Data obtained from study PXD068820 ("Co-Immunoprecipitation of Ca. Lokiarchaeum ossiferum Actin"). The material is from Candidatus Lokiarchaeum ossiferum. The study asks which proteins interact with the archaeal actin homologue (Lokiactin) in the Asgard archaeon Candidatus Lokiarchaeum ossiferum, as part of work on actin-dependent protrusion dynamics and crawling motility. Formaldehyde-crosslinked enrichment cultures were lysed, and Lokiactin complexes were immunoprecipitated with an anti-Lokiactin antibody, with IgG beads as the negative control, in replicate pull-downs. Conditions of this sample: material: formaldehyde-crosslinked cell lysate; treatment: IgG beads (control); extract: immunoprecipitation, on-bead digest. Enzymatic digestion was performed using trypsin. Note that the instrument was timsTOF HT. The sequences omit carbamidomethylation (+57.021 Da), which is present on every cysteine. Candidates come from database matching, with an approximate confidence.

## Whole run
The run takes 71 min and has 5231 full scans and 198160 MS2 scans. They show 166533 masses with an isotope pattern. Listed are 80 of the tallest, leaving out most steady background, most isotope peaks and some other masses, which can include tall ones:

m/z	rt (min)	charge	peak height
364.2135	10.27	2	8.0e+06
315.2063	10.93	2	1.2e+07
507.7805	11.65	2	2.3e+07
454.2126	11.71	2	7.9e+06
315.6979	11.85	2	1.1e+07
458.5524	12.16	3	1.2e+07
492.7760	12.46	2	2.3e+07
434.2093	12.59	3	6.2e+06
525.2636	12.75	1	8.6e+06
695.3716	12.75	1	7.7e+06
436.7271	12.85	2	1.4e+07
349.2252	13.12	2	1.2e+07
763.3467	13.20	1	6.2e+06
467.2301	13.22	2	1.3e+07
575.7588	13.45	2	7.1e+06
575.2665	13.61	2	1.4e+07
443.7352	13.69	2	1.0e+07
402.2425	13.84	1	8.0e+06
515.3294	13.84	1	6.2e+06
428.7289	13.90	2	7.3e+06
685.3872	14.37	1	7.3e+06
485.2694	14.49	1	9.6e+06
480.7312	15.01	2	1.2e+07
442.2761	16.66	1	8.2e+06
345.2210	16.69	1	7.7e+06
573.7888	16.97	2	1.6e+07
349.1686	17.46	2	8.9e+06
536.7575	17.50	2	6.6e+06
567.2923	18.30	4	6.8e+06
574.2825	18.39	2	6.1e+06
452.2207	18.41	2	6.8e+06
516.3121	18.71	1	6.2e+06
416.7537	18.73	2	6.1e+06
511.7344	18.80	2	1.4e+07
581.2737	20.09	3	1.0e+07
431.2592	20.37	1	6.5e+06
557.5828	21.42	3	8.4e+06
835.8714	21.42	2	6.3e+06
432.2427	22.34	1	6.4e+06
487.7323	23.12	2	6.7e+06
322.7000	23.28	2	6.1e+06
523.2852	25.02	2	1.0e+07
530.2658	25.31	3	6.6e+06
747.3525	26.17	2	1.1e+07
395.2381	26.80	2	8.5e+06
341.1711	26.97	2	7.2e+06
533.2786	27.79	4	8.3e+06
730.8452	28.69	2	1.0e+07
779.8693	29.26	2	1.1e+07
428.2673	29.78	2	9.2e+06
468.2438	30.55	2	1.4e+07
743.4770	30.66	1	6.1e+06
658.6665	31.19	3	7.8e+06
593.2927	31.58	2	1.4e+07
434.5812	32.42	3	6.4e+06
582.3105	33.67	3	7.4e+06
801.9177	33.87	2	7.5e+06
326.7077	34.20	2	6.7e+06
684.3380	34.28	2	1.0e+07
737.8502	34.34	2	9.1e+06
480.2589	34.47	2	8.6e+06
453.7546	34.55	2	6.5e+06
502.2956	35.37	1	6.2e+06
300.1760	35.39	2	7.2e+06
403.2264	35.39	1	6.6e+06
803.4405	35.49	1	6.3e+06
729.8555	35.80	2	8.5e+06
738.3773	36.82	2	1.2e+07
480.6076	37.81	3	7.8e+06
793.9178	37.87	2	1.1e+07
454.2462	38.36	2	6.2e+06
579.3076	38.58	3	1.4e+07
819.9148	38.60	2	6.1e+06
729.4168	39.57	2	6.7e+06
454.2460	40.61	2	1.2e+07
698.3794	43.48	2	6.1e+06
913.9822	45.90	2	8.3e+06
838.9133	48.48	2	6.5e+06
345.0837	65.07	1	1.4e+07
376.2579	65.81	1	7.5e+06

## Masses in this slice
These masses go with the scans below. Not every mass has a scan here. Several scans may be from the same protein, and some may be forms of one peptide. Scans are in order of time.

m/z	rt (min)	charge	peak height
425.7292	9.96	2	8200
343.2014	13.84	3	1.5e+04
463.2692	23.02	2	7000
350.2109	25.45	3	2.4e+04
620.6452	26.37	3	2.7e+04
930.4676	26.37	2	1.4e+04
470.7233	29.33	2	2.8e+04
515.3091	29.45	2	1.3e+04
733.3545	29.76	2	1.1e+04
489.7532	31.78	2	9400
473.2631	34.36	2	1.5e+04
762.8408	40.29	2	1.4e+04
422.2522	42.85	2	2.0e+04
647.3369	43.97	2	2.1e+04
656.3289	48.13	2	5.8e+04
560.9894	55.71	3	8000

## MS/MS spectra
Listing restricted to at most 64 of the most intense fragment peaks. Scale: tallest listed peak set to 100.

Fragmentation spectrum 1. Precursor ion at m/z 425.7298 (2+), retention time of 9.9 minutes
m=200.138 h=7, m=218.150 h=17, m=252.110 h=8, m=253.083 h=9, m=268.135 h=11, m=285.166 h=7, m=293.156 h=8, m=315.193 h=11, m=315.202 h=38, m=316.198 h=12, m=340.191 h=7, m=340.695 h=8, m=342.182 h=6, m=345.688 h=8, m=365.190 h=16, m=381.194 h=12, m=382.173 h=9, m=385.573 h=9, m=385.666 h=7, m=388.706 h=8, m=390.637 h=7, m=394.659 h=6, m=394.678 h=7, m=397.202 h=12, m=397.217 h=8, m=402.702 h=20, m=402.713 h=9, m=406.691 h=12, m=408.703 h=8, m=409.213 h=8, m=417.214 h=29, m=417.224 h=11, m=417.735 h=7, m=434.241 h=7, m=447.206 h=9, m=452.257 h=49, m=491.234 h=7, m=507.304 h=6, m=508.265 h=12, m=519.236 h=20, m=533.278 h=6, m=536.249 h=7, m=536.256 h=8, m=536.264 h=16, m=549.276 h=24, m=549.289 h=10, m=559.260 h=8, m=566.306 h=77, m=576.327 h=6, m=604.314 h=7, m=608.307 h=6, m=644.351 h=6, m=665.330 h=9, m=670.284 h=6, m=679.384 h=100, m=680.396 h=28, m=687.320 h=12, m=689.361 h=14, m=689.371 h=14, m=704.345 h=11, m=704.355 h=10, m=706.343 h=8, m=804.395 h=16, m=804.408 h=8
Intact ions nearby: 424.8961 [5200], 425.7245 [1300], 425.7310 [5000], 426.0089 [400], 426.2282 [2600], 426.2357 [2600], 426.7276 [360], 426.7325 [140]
Interpretation: GNLNHPAK (99%)
Annotation: 218.150 -> y2, 315.202 -> y3, 452.257 -> y4, 566.306 -> y5, 679.384 -> y6, 397.217 -> y7^2, 536.256 -> b5, 704.345 -> b7, 200.138 -> y2-18, 549.276 -> y5-17, 388.706 -> y7-17^2, 382.173 -> b4-17, 519.236 -> b5-17, 687.320 -> b7-17, 508.265 -> a5, 417.214 -> prec-17^2, 252.110 -> NH internal, 365.190 -> LNH internal

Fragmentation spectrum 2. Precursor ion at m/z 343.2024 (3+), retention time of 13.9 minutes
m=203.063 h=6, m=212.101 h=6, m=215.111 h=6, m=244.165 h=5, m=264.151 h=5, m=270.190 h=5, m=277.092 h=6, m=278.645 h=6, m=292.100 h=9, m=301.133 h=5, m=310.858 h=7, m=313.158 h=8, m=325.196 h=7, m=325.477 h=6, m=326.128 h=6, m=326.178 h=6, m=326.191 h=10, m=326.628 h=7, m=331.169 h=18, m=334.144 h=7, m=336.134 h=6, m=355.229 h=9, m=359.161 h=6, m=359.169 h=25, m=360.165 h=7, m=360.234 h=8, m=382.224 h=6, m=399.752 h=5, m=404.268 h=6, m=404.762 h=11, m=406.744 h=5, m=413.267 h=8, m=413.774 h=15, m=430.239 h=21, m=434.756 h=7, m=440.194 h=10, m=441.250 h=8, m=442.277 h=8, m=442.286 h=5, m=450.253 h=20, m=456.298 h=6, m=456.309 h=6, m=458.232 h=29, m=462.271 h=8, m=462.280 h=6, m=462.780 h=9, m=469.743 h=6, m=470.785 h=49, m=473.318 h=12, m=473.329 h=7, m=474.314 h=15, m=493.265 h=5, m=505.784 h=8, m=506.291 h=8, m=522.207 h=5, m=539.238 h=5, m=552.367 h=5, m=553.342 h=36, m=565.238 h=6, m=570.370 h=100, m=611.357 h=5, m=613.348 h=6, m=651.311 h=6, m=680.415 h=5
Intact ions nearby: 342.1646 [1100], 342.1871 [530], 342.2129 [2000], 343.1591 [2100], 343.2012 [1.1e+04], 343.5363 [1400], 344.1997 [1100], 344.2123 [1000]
Interpretation: SDRVPLRGK (99%)
Annotation: 360.234 -> y3, 473.318 -> y4, 570.370 -> y5, 470.785 -> y8^2, 203.063 -> b2, 359.169 -> b3, 458.232 -> b4, 441.250 -> b8^2, 553.342 -> y5-17, 404.762 -> y7-17^2, 462.271 -> y8-17^2, 326.178 -> b6-17^2, 331.169 -> a3, 430.239 -> a4, 270.190 -> LR internal

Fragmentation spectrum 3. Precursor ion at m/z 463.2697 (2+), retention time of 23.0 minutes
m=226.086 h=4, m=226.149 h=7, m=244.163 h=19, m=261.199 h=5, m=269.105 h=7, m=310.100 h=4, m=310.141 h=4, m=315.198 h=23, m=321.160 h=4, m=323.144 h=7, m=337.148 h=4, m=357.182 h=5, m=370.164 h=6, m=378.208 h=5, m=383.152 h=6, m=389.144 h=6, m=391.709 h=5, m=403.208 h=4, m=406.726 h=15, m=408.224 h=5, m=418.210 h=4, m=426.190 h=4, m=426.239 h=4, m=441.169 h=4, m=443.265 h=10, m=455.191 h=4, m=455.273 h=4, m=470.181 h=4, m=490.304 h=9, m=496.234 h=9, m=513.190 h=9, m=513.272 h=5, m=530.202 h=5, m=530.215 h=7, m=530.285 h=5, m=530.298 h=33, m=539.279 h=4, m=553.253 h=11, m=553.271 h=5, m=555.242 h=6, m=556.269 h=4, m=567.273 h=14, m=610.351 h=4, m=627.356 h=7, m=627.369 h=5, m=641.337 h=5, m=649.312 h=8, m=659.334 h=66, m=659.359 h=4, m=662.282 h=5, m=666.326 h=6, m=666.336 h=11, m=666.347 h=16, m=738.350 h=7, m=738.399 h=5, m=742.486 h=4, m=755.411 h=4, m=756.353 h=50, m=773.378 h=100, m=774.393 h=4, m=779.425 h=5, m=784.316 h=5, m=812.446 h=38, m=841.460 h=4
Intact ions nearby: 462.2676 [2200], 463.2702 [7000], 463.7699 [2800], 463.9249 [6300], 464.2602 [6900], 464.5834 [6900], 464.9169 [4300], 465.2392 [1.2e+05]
Interpretation: IGQHMVLK (99%)
Annotation: 490.304 -> y4, 627.369 -> y5, 755.411 -> y6, 378.208 -> y6^2, 812.446 -> y7, 406.726 -> y7^2, 567.273 -> b5, 666.336 -> b6, 779.425 -> b7, 738.399 -> y6-17, 649.312 -> b6-17, 539.279 -> a5

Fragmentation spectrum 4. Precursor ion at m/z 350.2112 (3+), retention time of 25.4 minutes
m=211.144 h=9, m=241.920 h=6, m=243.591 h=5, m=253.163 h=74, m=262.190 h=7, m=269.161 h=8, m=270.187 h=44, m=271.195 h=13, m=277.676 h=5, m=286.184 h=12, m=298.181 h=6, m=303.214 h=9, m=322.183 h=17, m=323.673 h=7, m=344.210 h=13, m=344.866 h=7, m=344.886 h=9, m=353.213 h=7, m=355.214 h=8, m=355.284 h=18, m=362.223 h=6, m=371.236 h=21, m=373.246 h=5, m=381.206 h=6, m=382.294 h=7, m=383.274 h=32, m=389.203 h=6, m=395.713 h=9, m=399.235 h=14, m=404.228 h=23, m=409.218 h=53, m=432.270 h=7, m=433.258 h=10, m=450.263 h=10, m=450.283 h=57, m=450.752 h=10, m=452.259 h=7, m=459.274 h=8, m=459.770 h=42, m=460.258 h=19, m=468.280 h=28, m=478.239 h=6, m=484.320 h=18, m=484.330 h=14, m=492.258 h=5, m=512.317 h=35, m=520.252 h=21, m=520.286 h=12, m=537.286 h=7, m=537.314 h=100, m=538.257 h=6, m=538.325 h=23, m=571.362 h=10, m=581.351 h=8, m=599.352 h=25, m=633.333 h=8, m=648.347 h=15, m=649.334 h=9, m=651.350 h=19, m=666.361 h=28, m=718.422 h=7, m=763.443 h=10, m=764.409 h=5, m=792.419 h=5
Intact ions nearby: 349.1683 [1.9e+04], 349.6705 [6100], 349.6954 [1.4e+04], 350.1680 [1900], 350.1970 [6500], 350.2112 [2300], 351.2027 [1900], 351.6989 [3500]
Interpretation: LRLESFRK (99%)
Annotation: 303.214 -> y2, 450.283 -> y3, 537.314 -> y4, 269.161 -> y4^2, 666.361 -> y5, 468.280 -> y7^2, 270.187 -> b2, 383.274 -> b3, 512.317 -> b4, 599.352 -> b5, 286.184 -> y2-17, 432.270 -> y3-18, 433.258 -> y3-17, 520.286 -> y4-17, 648.347 -> y5-18, 649.334 -> y5-17, 459.274 -> y7-18^2, 459.770 -> y7-17^2, 253.163 -> b2-17, 581.351 -> b5-18, 355.284 -> a3, 344.210 -> prec-18^3, 399.235 -> RLE internal, 520.252 -> ESFR internal

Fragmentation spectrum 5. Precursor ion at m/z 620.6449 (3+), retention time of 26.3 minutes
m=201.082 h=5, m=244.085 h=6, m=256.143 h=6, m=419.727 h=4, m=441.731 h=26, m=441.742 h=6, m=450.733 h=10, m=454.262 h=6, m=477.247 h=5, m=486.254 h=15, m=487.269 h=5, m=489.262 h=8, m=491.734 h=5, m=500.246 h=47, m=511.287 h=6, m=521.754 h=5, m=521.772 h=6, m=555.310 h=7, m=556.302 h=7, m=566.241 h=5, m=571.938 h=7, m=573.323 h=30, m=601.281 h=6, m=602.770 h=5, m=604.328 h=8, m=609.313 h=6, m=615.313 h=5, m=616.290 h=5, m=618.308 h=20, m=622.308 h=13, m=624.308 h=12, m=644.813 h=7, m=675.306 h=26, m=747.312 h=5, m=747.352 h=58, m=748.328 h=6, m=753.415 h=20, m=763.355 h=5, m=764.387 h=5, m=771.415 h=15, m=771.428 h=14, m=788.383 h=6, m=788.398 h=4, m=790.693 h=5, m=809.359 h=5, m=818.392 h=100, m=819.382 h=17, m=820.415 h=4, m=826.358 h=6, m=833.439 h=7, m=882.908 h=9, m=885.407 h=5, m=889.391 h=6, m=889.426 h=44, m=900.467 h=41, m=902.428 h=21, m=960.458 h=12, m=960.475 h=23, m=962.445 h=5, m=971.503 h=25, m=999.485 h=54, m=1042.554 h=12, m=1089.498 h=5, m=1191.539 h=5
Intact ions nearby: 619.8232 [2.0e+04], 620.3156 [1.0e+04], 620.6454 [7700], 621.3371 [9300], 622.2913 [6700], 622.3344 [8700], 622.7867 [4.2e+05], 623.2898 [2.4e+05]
Interpretation: KIETTPTEAAAEENVEK (99%)
Annotation: 489.262 -> y4, 618.308 -> y5, 747.352 -> y6, 818.392 -> y7, 889.426 -> y8, 960.458 -> y9, 1089.498 -> y10, 573.323 -> b5, 771.428 -> b7, 900.467 -> b8, 450.733 -> b8^2, 971.503 -> b9, 486.254 -> b9^2, 1042.554 -> b10, 521.772 -> b10^2, 601.281 -> y5-17, 454.262 -> b4-18, 555.310 -> b5-18, 556.302 -> b5-17, 753.415 -> b7-18, 441.731 -> b8-18^2, 477.247 -> b9-18^2

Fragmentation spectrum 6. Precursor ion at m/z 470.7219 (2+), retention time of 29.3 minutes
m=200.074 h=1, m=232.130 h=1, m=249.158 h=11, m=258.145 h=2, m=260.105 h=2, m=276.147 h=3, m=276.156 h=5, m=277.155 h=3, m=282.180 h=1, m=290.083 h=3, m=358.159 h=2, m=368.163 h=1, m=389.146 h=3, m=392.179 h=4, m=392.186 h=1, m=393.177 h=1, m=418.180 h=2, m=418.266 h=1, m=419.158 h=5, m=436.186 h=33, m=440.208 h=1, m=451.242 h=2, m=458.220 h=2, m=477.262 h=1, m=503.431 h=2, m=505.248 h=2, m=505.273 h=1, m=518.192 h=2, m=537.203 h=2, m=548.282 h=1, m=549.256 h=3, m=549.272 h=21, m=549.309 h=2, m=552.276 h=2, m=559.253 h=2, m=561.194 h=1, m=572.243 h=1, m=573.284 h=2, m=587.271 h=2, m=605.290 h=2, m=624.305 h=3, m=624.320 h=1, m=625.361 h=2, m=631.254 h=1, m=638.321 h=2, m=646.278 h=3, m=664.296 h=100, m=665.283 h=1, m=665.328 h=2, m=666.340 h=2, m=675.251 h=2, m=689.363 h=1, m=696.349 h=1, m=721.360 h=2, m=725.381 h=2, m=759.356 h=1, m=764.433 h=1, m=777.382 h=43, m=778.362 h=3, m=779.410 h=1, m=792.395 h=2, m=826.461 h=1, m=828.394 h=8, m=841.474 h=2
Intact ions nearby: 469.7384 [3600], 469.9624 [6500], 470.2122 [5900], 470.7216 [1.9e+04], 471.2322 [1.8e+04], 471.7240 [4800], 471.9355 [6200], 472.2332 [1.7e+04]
Interpretation: YLDICEK (99%)
Annotation: 276.156 -> y2, 436.186 -> y3, 549.272 -> y4, 664.296 -> y5, 777.382 -> y6, 277.155 -> b2, 392.179 -> b3, 505.273 -> b4, 258.145 -> y2-18, 418.180 -> y3-18, 419.158 -> y3-17, 249.158 -> a2, 290.083 -> CE internal, 518.192 -> DICE internal

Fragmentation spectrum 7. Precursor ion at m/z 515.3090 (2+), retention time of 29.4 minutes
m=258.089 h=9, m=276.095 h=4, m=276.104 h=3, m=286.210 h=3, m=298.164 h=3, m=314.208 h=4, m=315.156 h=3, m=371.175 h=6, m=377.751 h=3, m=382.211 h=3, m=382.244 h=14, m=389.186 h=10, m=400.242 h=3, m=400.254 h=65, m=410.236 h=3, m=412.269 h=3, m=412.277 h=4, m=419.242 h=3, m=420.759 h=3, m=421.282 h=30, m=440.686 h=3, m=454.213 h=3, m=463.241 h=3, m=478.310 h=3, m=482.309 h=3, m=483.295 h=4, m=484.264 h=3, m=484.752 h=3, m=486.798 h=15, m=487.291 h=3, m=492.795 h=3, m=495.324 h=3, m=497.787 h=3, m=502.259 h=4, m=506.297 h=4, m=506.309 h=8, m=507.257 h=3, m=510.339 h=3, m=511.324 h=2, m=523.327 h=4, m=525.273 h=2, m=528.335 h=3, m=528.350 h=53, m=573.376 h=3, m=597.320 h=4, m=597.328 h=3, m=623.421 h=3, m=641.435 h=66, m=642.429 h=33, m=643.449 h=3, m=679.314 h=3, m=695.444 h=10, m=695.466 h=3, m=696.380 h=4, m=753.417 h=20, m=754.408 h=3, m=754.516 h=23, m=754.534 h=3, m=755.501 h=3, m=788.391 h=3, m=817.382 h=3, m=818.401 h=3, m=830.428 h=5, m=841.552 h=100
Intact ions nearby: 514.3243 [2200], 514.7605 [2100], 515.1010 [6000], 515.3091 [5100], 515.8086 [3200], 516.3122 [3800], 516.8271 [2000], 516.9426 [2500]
Interpretation: GMSLIKPGVK (99%)
Annotation: 400.254 -> y4, 528.350 -> y5, 641.435 -> y6, 754.516 -> y7, 841.552 -> y8, 421.282 -> y8^2, 486.798 -> y9^2, 276.104 -> b3, 389.186 -> b4, 382.244 -> y4-18, 511.324 -> y5-17, 412.277 -> y8-18^2, 258.089 -> b3-18, 371.175 -> b4-18, 484.264 -> b5-18, 506.309 -> prec-18^2, 314.208 -> SLI internal

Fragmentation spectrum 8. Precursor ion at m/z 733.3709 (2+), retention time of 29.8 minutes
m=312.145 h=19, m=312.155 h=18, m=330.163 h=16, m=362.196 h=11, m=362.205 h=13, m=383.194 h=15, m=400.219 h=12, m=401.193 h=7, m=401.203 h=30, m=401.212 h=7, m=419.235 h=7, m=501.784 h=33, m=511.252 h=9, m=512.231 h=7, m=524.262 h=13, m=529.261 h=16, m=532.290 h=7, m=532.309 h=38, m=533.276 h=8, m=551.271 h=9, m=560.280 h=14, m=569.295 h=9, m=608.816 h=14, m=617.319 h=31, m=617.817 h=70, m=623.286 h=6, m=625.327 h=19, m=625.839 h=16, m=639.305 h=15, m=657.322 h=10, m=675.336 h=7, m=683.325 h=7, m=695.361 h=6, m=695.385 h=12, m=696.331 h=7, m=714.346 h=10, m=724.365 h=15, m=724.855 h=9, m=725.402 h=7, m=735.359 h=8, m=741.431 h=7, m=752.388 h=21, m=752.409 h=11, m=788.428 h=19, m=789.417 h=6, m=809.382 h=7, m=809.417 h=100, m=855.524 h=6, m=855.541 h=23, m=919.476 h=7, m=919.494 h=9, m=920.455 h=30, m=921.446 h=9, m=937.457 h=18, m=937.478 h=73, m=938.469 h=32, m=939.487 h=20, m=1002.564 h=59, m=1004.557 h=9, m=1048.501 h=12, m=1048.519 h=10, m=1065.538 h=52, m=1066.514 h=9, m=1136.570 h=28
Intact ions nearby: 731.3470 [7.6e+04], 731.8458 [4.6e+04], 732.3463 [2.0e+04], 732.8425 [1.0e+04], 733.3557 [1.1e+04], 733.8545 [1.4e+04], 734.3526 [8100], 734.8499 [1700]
Interpretation: ESLAQQGGYGLTNK (99%)
Annotation: 362.205 -> y3, 532.309 -> y5, 695.361 -> y6, 752.388 -> y7, 809.417 -> y8, 937.478 -> y9, 1065.538 -> y10, 533.276 -> y10^2, 1136.570 -> y11, 625.327 -> y12^2, 330.163 -> b3, 401.203 -> b4, 529.261 -> b5, 657.322 -> b6, 714.346 -> b7, 735.359 -> y7-17, 919.476 -> y9-18, 920.455 -> y9-17, 1048.501 -> y10-17, 524.262 -> y10-18^2, 560.280 -> y11-17^2, 312.155 -> b3-18, 383.194 -> b4-18, 511.252 -> b5-18, 512.231 -> b5-17, 639.305 -> b6-18, 696.331 -> b7-18, 724.365 -> prec-18^2, 724.855 -> prec-17^2, 400.219 -> SLAQ internal

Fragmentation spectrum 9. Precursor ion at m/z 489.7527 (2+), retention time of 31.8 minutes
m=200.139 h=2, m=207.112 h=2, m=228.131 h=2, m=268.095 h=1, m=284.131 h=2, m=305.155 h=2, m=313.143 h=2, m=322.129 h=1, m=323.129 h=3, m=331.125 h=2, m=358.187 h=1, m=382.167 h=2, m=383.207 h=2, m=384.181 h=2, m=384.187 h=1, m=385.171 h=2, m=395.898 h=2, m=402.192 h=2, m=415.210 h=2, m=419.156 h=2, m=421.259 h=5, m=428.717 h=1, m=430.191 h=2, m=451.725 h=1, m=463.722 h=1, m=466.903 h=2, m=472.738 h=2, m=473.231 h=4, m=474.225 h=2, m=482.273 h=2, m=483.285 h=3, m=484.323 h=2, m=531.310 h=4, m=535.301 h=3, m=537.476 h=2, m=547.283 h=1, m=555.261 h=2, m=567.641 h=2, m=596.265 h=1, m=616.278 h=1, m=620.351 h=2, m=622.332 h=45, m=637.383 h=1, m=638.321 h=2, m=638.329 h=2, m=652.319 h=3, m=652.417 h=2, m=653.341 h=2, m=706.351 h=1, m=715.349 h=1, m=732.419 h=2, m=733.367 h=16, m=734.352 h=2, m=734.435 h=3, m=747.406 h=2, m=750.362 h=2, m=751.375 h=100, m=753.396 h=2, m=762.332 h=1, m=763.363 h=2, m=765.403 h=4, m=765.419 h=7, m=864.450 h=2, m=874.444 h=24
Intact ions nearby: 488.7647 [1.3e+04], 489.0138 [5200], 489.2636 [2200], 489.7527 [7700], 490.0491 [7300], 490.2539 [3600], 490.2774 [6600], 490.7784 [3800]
Interpretation: NIESNVFR (99%)
Annotation: 421.259 -> y3, 535.301 -> y4, 622.332 -> y5, 751.375 -> y6, 864.450 -> y7, 228.131 -> b2, 305.155 -> y2-17, 733.367 -> y6-18, 734.352 -> y6-17, 200.139 -> a2, 331.125 -> ESN internal, 430.191 -> ESNV internal

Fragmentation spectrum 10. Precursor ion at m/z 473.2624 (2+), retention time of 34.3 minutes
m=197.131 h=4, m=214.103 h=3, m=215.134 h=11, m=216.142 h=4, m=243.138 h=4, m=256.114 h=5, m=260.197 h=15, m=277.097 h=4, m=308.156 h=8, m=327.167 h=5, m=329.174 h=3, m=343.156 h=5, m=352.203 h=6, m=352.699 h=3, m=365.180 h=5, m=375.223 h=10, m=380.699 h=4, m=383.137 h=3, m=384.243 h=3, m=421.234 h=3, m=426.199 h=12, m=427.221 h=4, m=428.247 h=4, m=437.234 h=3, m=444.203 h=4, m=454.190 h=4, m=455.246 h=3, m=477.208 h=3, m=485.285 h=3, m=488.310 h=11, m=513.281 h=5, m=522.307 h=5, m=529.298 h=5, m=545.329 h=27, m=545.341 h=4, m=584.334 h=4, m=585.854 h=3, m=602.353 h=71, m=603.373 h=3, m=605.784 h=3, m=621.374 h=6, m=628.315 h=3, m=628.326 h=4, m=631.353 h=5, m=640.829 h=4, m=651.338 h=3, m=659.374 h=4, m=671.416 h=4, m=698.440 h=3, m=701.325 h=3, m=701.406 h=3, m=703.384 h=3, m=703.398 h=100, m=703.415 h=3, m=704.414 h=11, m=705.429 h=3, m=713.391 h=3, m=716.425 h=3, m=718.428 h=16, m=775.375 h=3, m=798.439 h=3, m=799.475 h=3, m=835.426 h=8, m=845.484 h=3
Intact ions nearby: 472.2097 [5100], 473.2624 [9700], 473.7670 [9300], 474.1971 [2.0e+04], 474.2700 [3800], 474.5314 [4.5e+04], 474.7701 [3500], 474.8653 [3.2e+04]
Interpretation: EITGGLDLK (95%)
Annotation: 260.197 -> y2, 375.223 -> y3, 488.310 -> y4, 545.329 -> y5, 602.353 -> y6, 703.398 -> y7, 352.203 -> y7^2, 243.138 -> b2, 584.334 -> y6-18

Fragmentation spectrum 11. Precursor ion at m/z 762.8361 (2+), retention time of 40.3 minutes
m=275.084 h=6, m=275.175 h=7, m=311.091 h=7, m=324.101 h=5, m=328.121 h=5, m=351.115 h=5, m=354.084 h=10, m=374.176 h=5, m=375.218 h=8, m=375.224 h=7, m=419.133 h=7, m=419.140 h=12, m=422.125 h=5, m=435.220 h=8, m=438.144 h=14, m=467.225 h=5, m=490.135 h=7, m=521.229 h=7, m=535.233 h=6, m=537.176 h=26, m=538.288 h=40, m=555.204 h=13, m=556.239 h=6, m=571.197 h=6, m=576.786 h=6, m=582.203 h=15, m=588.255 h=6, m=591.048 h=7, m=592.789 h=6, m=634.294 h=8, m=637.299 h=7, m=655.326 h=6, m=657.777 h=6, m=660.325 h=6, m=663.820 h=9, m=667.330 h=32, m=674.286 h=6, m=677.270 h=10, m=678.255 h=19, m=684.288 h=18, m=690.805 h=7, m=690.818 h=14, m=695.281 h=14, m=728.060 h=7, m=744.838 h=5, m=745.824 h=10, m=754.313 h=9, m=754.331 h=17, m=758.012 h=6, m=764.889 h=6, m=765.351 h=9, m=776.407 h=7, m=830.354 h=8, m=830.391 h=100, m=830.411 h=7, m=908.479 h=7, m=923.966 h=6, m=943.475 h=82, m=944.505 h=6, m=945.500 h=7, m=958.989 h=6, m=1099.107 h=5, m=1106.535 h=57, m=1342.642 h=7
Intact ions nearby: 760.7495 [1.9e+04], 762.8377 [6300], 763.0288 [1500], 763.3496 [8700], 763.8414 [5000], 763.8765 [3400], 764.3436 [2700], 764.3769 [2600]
Interpretation: GSNCYIYEYDLK (99%)
Annotation: 375.224 -> y3, 538.288 -> y4, 667.330 -> y5, 830.391 -> y6, 943.475 -> y7, 1106.535 -> y8, 690.805 -> y10^2, 419.133 -> b4, 582.203 -> b5, 695.281 -> b6, 677.270 -> b6-18, 678.255 -> b6-17, 754.331 -> prec-17^2, 324.101 -> CY internal, 438.144 -> NCY internal

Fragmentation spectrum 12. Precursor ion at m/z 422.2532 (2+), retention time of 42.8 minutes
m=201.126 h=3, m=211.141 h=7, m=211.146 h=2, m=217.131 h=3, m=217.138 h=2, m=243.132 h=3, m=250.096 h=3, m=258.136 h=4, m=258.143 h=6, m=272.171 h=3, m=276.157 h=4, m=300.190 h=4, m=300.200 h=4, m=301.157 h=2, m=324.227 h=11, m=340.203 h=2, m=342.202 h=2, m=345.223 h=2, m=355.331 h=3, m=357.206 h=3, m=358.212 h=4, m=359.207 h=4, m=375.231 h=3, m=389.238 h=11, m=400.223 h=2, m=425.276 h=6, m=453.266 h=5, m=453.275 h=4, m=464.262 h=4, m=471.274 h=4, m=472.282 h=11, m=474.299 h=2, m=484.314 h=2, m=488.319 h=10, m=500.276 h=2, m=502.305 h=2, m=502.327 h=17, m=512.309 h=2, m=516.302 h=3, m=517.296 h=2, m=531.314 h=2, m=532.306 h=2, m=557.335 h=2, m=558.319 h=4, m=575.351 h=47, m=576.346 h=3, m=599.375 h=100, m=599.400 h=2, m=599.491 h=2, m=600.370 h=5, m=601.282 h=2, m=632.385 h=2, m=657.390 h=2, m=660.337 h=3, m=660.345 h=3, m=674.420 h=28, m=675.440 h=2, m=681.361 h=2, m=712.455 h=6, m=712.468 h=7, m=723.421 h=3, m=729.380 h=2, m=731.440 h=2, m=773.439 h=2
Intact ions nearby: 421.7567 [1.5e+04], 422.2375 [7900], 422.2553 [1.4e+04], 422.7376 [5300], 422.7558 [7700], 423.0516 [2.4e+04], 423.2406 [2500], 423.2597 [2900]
Interpretation: MLPLLEK (85%)
Annotation: 276.157 -> y2, 389.238 -> y3, 502.327 -> y4, 599.375 -> y5, 300.190 -> y5^2, 712.455 -> y6, 258.143 -> y2-18, 484.314 -> y4-18, 217.138 -> a2, 324.227 -> LPL internal, 453.266 -> PLLE internal

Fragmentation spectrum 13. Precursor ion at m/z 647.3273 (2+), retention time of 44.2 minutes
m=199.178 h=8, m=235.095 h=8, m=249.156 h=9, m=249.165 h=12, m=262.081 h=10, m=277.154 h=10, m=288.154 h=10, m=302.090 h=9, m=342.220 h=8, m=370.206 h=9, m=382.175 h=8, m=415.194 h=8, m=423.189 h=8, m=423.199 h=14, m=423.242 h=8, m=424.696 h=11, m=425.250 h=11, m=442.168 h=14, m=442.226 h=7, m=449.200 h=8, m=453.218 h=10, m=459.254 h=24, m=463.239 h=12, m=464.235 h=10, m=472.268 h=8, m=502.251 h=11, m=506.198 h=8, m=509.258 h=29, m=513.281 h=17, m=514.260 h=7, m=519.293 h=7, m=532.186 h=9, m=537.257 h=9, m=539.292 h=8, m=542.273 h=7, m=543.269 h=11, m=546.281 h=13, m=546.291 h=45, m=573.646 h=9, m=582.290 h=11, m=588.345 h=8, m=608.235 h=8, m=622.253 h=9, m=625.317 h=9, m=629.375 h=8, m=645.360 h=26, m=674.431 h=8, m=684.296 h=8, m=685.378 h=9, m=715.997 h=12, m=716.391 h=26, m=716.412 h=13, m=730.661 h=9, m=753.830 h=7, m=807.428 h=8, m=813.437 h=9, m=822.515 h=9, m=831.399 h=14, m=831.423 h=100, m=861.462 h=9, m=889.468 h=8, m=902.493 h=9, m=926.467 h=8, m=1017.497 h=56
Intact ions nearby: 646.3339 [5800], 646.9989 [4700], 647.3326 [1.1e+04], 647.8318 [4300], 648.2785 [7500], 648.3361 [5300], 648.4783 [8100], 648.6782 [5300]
Interpretation: YLWDAVSPNTK (99%)
Annotation: 459.254 -> y4, 546.291 -> y5, 645.360 -> y6, 716.391 -> y7, 831.423 -> y8, 1017.497 -> y9, 509.258 -> y9^2, 277.154 -> b2, 463.239 -> b3, 442.226 -> y4-17, 249.156 -> a2

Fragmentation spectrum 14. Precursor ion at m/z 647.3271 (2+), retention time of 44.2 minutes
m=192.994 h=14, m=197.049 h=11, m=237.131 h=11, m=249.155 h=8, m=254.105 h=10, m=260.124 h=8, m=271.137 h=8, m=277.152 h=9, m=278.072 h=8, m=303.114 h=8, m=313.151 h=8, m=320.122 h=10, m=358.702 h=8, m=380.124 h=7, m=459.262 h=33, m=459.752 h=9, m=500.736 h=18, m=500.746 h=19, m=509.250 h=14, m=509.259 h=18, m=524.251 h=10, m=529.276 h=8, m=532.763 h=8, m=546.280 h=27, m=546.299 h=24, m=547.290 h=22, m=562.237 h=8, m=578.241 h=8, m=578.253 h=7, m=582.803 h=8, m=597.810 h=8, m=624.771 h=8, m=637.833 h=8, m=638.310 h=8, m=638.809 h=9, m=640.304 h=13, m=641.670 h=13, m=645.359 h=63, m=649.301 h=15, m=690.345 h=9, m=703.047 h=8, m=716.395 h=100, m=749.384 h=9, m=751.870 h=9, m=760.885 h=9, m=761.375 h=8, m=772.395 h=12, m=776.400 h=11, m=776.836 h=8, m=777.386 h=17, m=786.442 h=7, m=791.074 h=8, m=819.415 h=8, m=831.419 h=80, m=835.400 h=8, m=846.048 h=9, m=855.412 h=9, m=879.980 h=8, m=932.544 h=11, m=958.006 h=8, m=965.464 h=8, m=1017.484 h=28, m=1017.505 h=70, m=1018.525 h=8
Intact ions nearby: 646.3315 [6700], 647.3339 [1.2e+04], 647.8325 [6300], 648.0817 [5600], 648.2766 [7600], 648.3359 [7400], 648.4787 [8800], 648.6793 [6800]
Same precursor as scan 13 and at about the same time. The peaks in common include scan 13's b2, y4, y5, y6, y7, y8, y9 and y9^2.
Interpretation: YLWDAVSPNTK (99%)
Annotation: 459.262 -> y4, 546.280 -> y5, 645.359 -> y6, 716.395 -> y7, 358.702 -> y7^2, 831.419 -> y8, 1017.505 -> y9, 509.250 -> y9^2, 277.152 -> b2, 578.253 -> b4, 649.301 -> b5, 835.400 -> b7, 500.736 -> y9-17^2, 249.155 -> a2, 638.310 -> prec-18^2, 638.809 -> prec-17^2, 313.151 -> PNT internal

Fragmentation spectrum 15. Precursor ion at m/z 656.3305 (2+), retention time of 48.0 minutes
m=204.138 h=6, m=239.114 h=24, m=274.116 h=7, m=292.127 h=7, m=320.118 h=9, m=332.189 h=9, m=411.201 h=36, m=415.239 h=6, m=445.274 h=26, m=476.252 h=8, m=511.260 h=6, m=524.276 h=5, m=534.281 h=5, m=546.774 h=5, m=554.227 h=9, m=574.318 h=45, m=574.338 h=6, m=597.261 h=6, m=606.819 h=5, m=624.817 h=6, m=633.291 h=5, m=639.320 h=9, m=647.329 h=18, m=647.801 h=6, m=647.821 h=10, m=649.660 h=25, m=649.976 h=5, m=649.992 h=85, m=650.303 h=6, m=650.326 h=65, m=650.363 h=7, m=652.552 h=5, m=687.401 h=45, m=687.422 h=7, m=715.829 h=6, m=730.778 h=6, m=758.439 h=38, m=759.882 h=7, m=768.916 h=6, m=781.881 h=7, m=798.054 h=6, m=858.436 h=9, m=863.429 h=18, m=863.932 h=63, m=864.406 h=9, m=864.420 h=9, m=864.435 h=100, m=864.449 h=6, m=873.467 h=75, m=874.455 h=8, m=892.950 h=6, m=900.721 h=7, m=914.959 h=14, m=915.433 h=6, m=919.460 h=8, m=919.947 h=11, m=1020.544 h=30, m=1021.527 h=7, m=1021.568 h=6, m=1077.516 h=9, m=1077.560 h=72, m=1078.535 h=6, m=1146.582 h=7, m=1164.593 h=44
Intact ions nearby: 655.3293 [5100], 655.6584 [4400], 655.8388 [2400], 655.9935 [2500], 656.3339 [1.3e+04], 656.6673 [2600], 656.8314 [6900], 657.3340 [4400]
Interpretation: FSGFDALELQGK (99%)
Annotation: 204.138 -> y2, 332.189 -> y3, 445.274 -> y4, 574.318 -> y5, 687.401 -> y6, 758.439 -> y7, 873.467 -> y8, 1020.544 -> y9, 1077.560 -> y10, 1164.593 -> y11, 292.127 -> b3, 554.227 -> b5, 1146.582 -> y11-18, 274.116 -> b3-18, 647.329 -> prec-18^2, 647.821 -> prec-17^2

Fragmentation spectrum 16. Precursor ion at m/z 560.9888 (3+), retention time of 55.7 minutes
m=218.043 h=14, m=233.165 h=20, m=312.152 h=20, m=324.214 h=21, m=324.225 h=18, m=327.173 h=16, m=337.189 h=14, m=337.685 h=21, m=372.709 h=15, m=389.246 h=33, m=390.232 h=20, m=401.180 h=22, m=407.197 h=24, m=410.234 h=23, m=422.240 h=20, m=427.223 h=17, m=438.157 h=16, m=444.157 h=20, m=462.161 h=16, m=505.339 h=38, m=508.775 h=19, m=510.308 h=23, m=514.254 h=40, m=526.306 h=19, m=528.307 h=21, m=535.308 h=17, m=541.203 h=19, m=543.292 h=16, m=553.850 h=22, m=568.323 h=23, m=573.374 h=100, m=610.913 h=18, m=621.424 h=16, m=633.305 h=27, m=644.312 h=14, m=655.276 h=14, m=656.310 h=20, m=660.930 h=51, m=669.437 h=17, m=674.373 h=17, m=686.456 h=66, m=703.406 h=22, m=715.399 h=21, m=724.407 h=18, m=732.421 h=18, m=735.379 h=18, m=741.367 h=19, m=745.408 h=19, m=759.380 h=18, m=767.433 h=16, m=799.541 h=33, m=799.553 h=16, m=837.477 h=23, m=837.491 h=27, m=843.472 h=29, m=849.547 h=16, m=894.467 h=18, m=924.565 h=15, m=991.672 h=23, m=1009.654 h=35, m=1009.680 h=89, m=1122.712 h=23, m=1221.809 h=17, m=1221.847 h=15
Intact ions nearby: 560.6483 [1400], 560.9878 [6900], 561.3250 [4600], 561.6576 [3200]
Interpretation: NMDTPIPIILLANKK (90%)
Annotation: 389.246 -> y3, 573.374 -> y5, 686.456 -> y6, 799.541 -> y7, 1009.680 -> y9, 505.339 -> y9^2, 660.930 -> y12^2, 462.161 -> b4, 669.437 -> y6-17, 444.157 -> b4-18, 541.203 -> b5-18, 655.276 -> b6-17, 324.225 -> IPI internal

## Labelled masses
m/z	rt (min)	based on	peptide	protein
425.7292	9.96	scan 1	GNLNHPAK	Tungsten-containing aldehyde ferredoxin oxidoreductase (A0ABY6HJT9)
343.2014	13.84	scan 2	SDRVPLRGK	Methionine aminopeptidase (A0ABY6I018)
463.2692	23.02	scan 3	IGQHMVLK	Methionine aminopeptidase (A0ABY6I018)
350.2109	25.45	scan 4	LRLESFRK	Methionine aminopeptidase (A0ABY6I018)
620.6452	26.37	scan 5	KIETTPTEAAAEENVEK	Methionine aminopeptidase (A0ABY6I018)
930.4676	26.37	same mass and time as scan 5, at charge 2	KIETTPTEAAAEENVEK	Methionine aminopeptidase (A0ABY6I018)
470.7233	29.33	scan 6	YLDICEK	Methionine aminopeptidase (A0ABY6I018)
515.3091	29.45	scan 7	GMSLIKPGVK	Methionine aminopeptidase (A0ABY6I018)
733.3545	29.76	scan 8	ESLAQQGGYGLTNK	Tungsten-containing aldehyde ferredoxin oxidoreductase (A0ABY6HJT9)
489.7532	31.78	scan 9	NIESNVFR	Tungsten-containing aldehyde ferredoxin oxidoreductase (A0ABY6HJT9)
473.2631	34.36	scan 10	EITGGLDLK	Tungsten-containing aldehyde ferredoxin oxidoreductase (A0ABY6HJT9)
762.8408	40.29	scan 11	GSNCYIYEYDLK	Methionine aminopeptidase (A0ABY6I018)
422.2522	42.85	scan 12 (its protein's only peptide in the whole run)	MLPLLEK	EF-hand domain-containing protein (A0ABY6HYL5) (rests on one peptide)
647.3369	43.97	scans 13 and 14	YLWDAVSPNTK	Tungsten-containing aldehyde ferredoxin oxidoreductase (A0ABY6HJT9)
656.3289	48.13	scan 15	FSGFDALELQGK	Tungsten-containing aldehyde ferredoxin oxidoreductase (A0ABY6HJT9)
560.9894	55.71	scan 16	NMDTPIPIILLANKK	GTP-binding protein (A0ABY6HZ16)

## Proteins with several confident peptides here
- Scans 1, 8, 9, 10, 13, 14 and 15: 6 peptides of Tungsten-containing aldehyde ferredoxin oxidoreductase (NEF87_000081, A0ABY6HJT9). These scans cover residues 64-74, 128-139, 248-255, 313-320, 420-428 and 493-506 of its 720 residues.
- Scans 2, 3, 4, 5, 6, 7 and 11: 7 peptides of Methionine aminopeptidase (NEF87_004454, A0ABY6I018). These scans cover residues 7-23, 42-49, 71-77, 161-170, 242-262 and 305-312 of its 337 residues.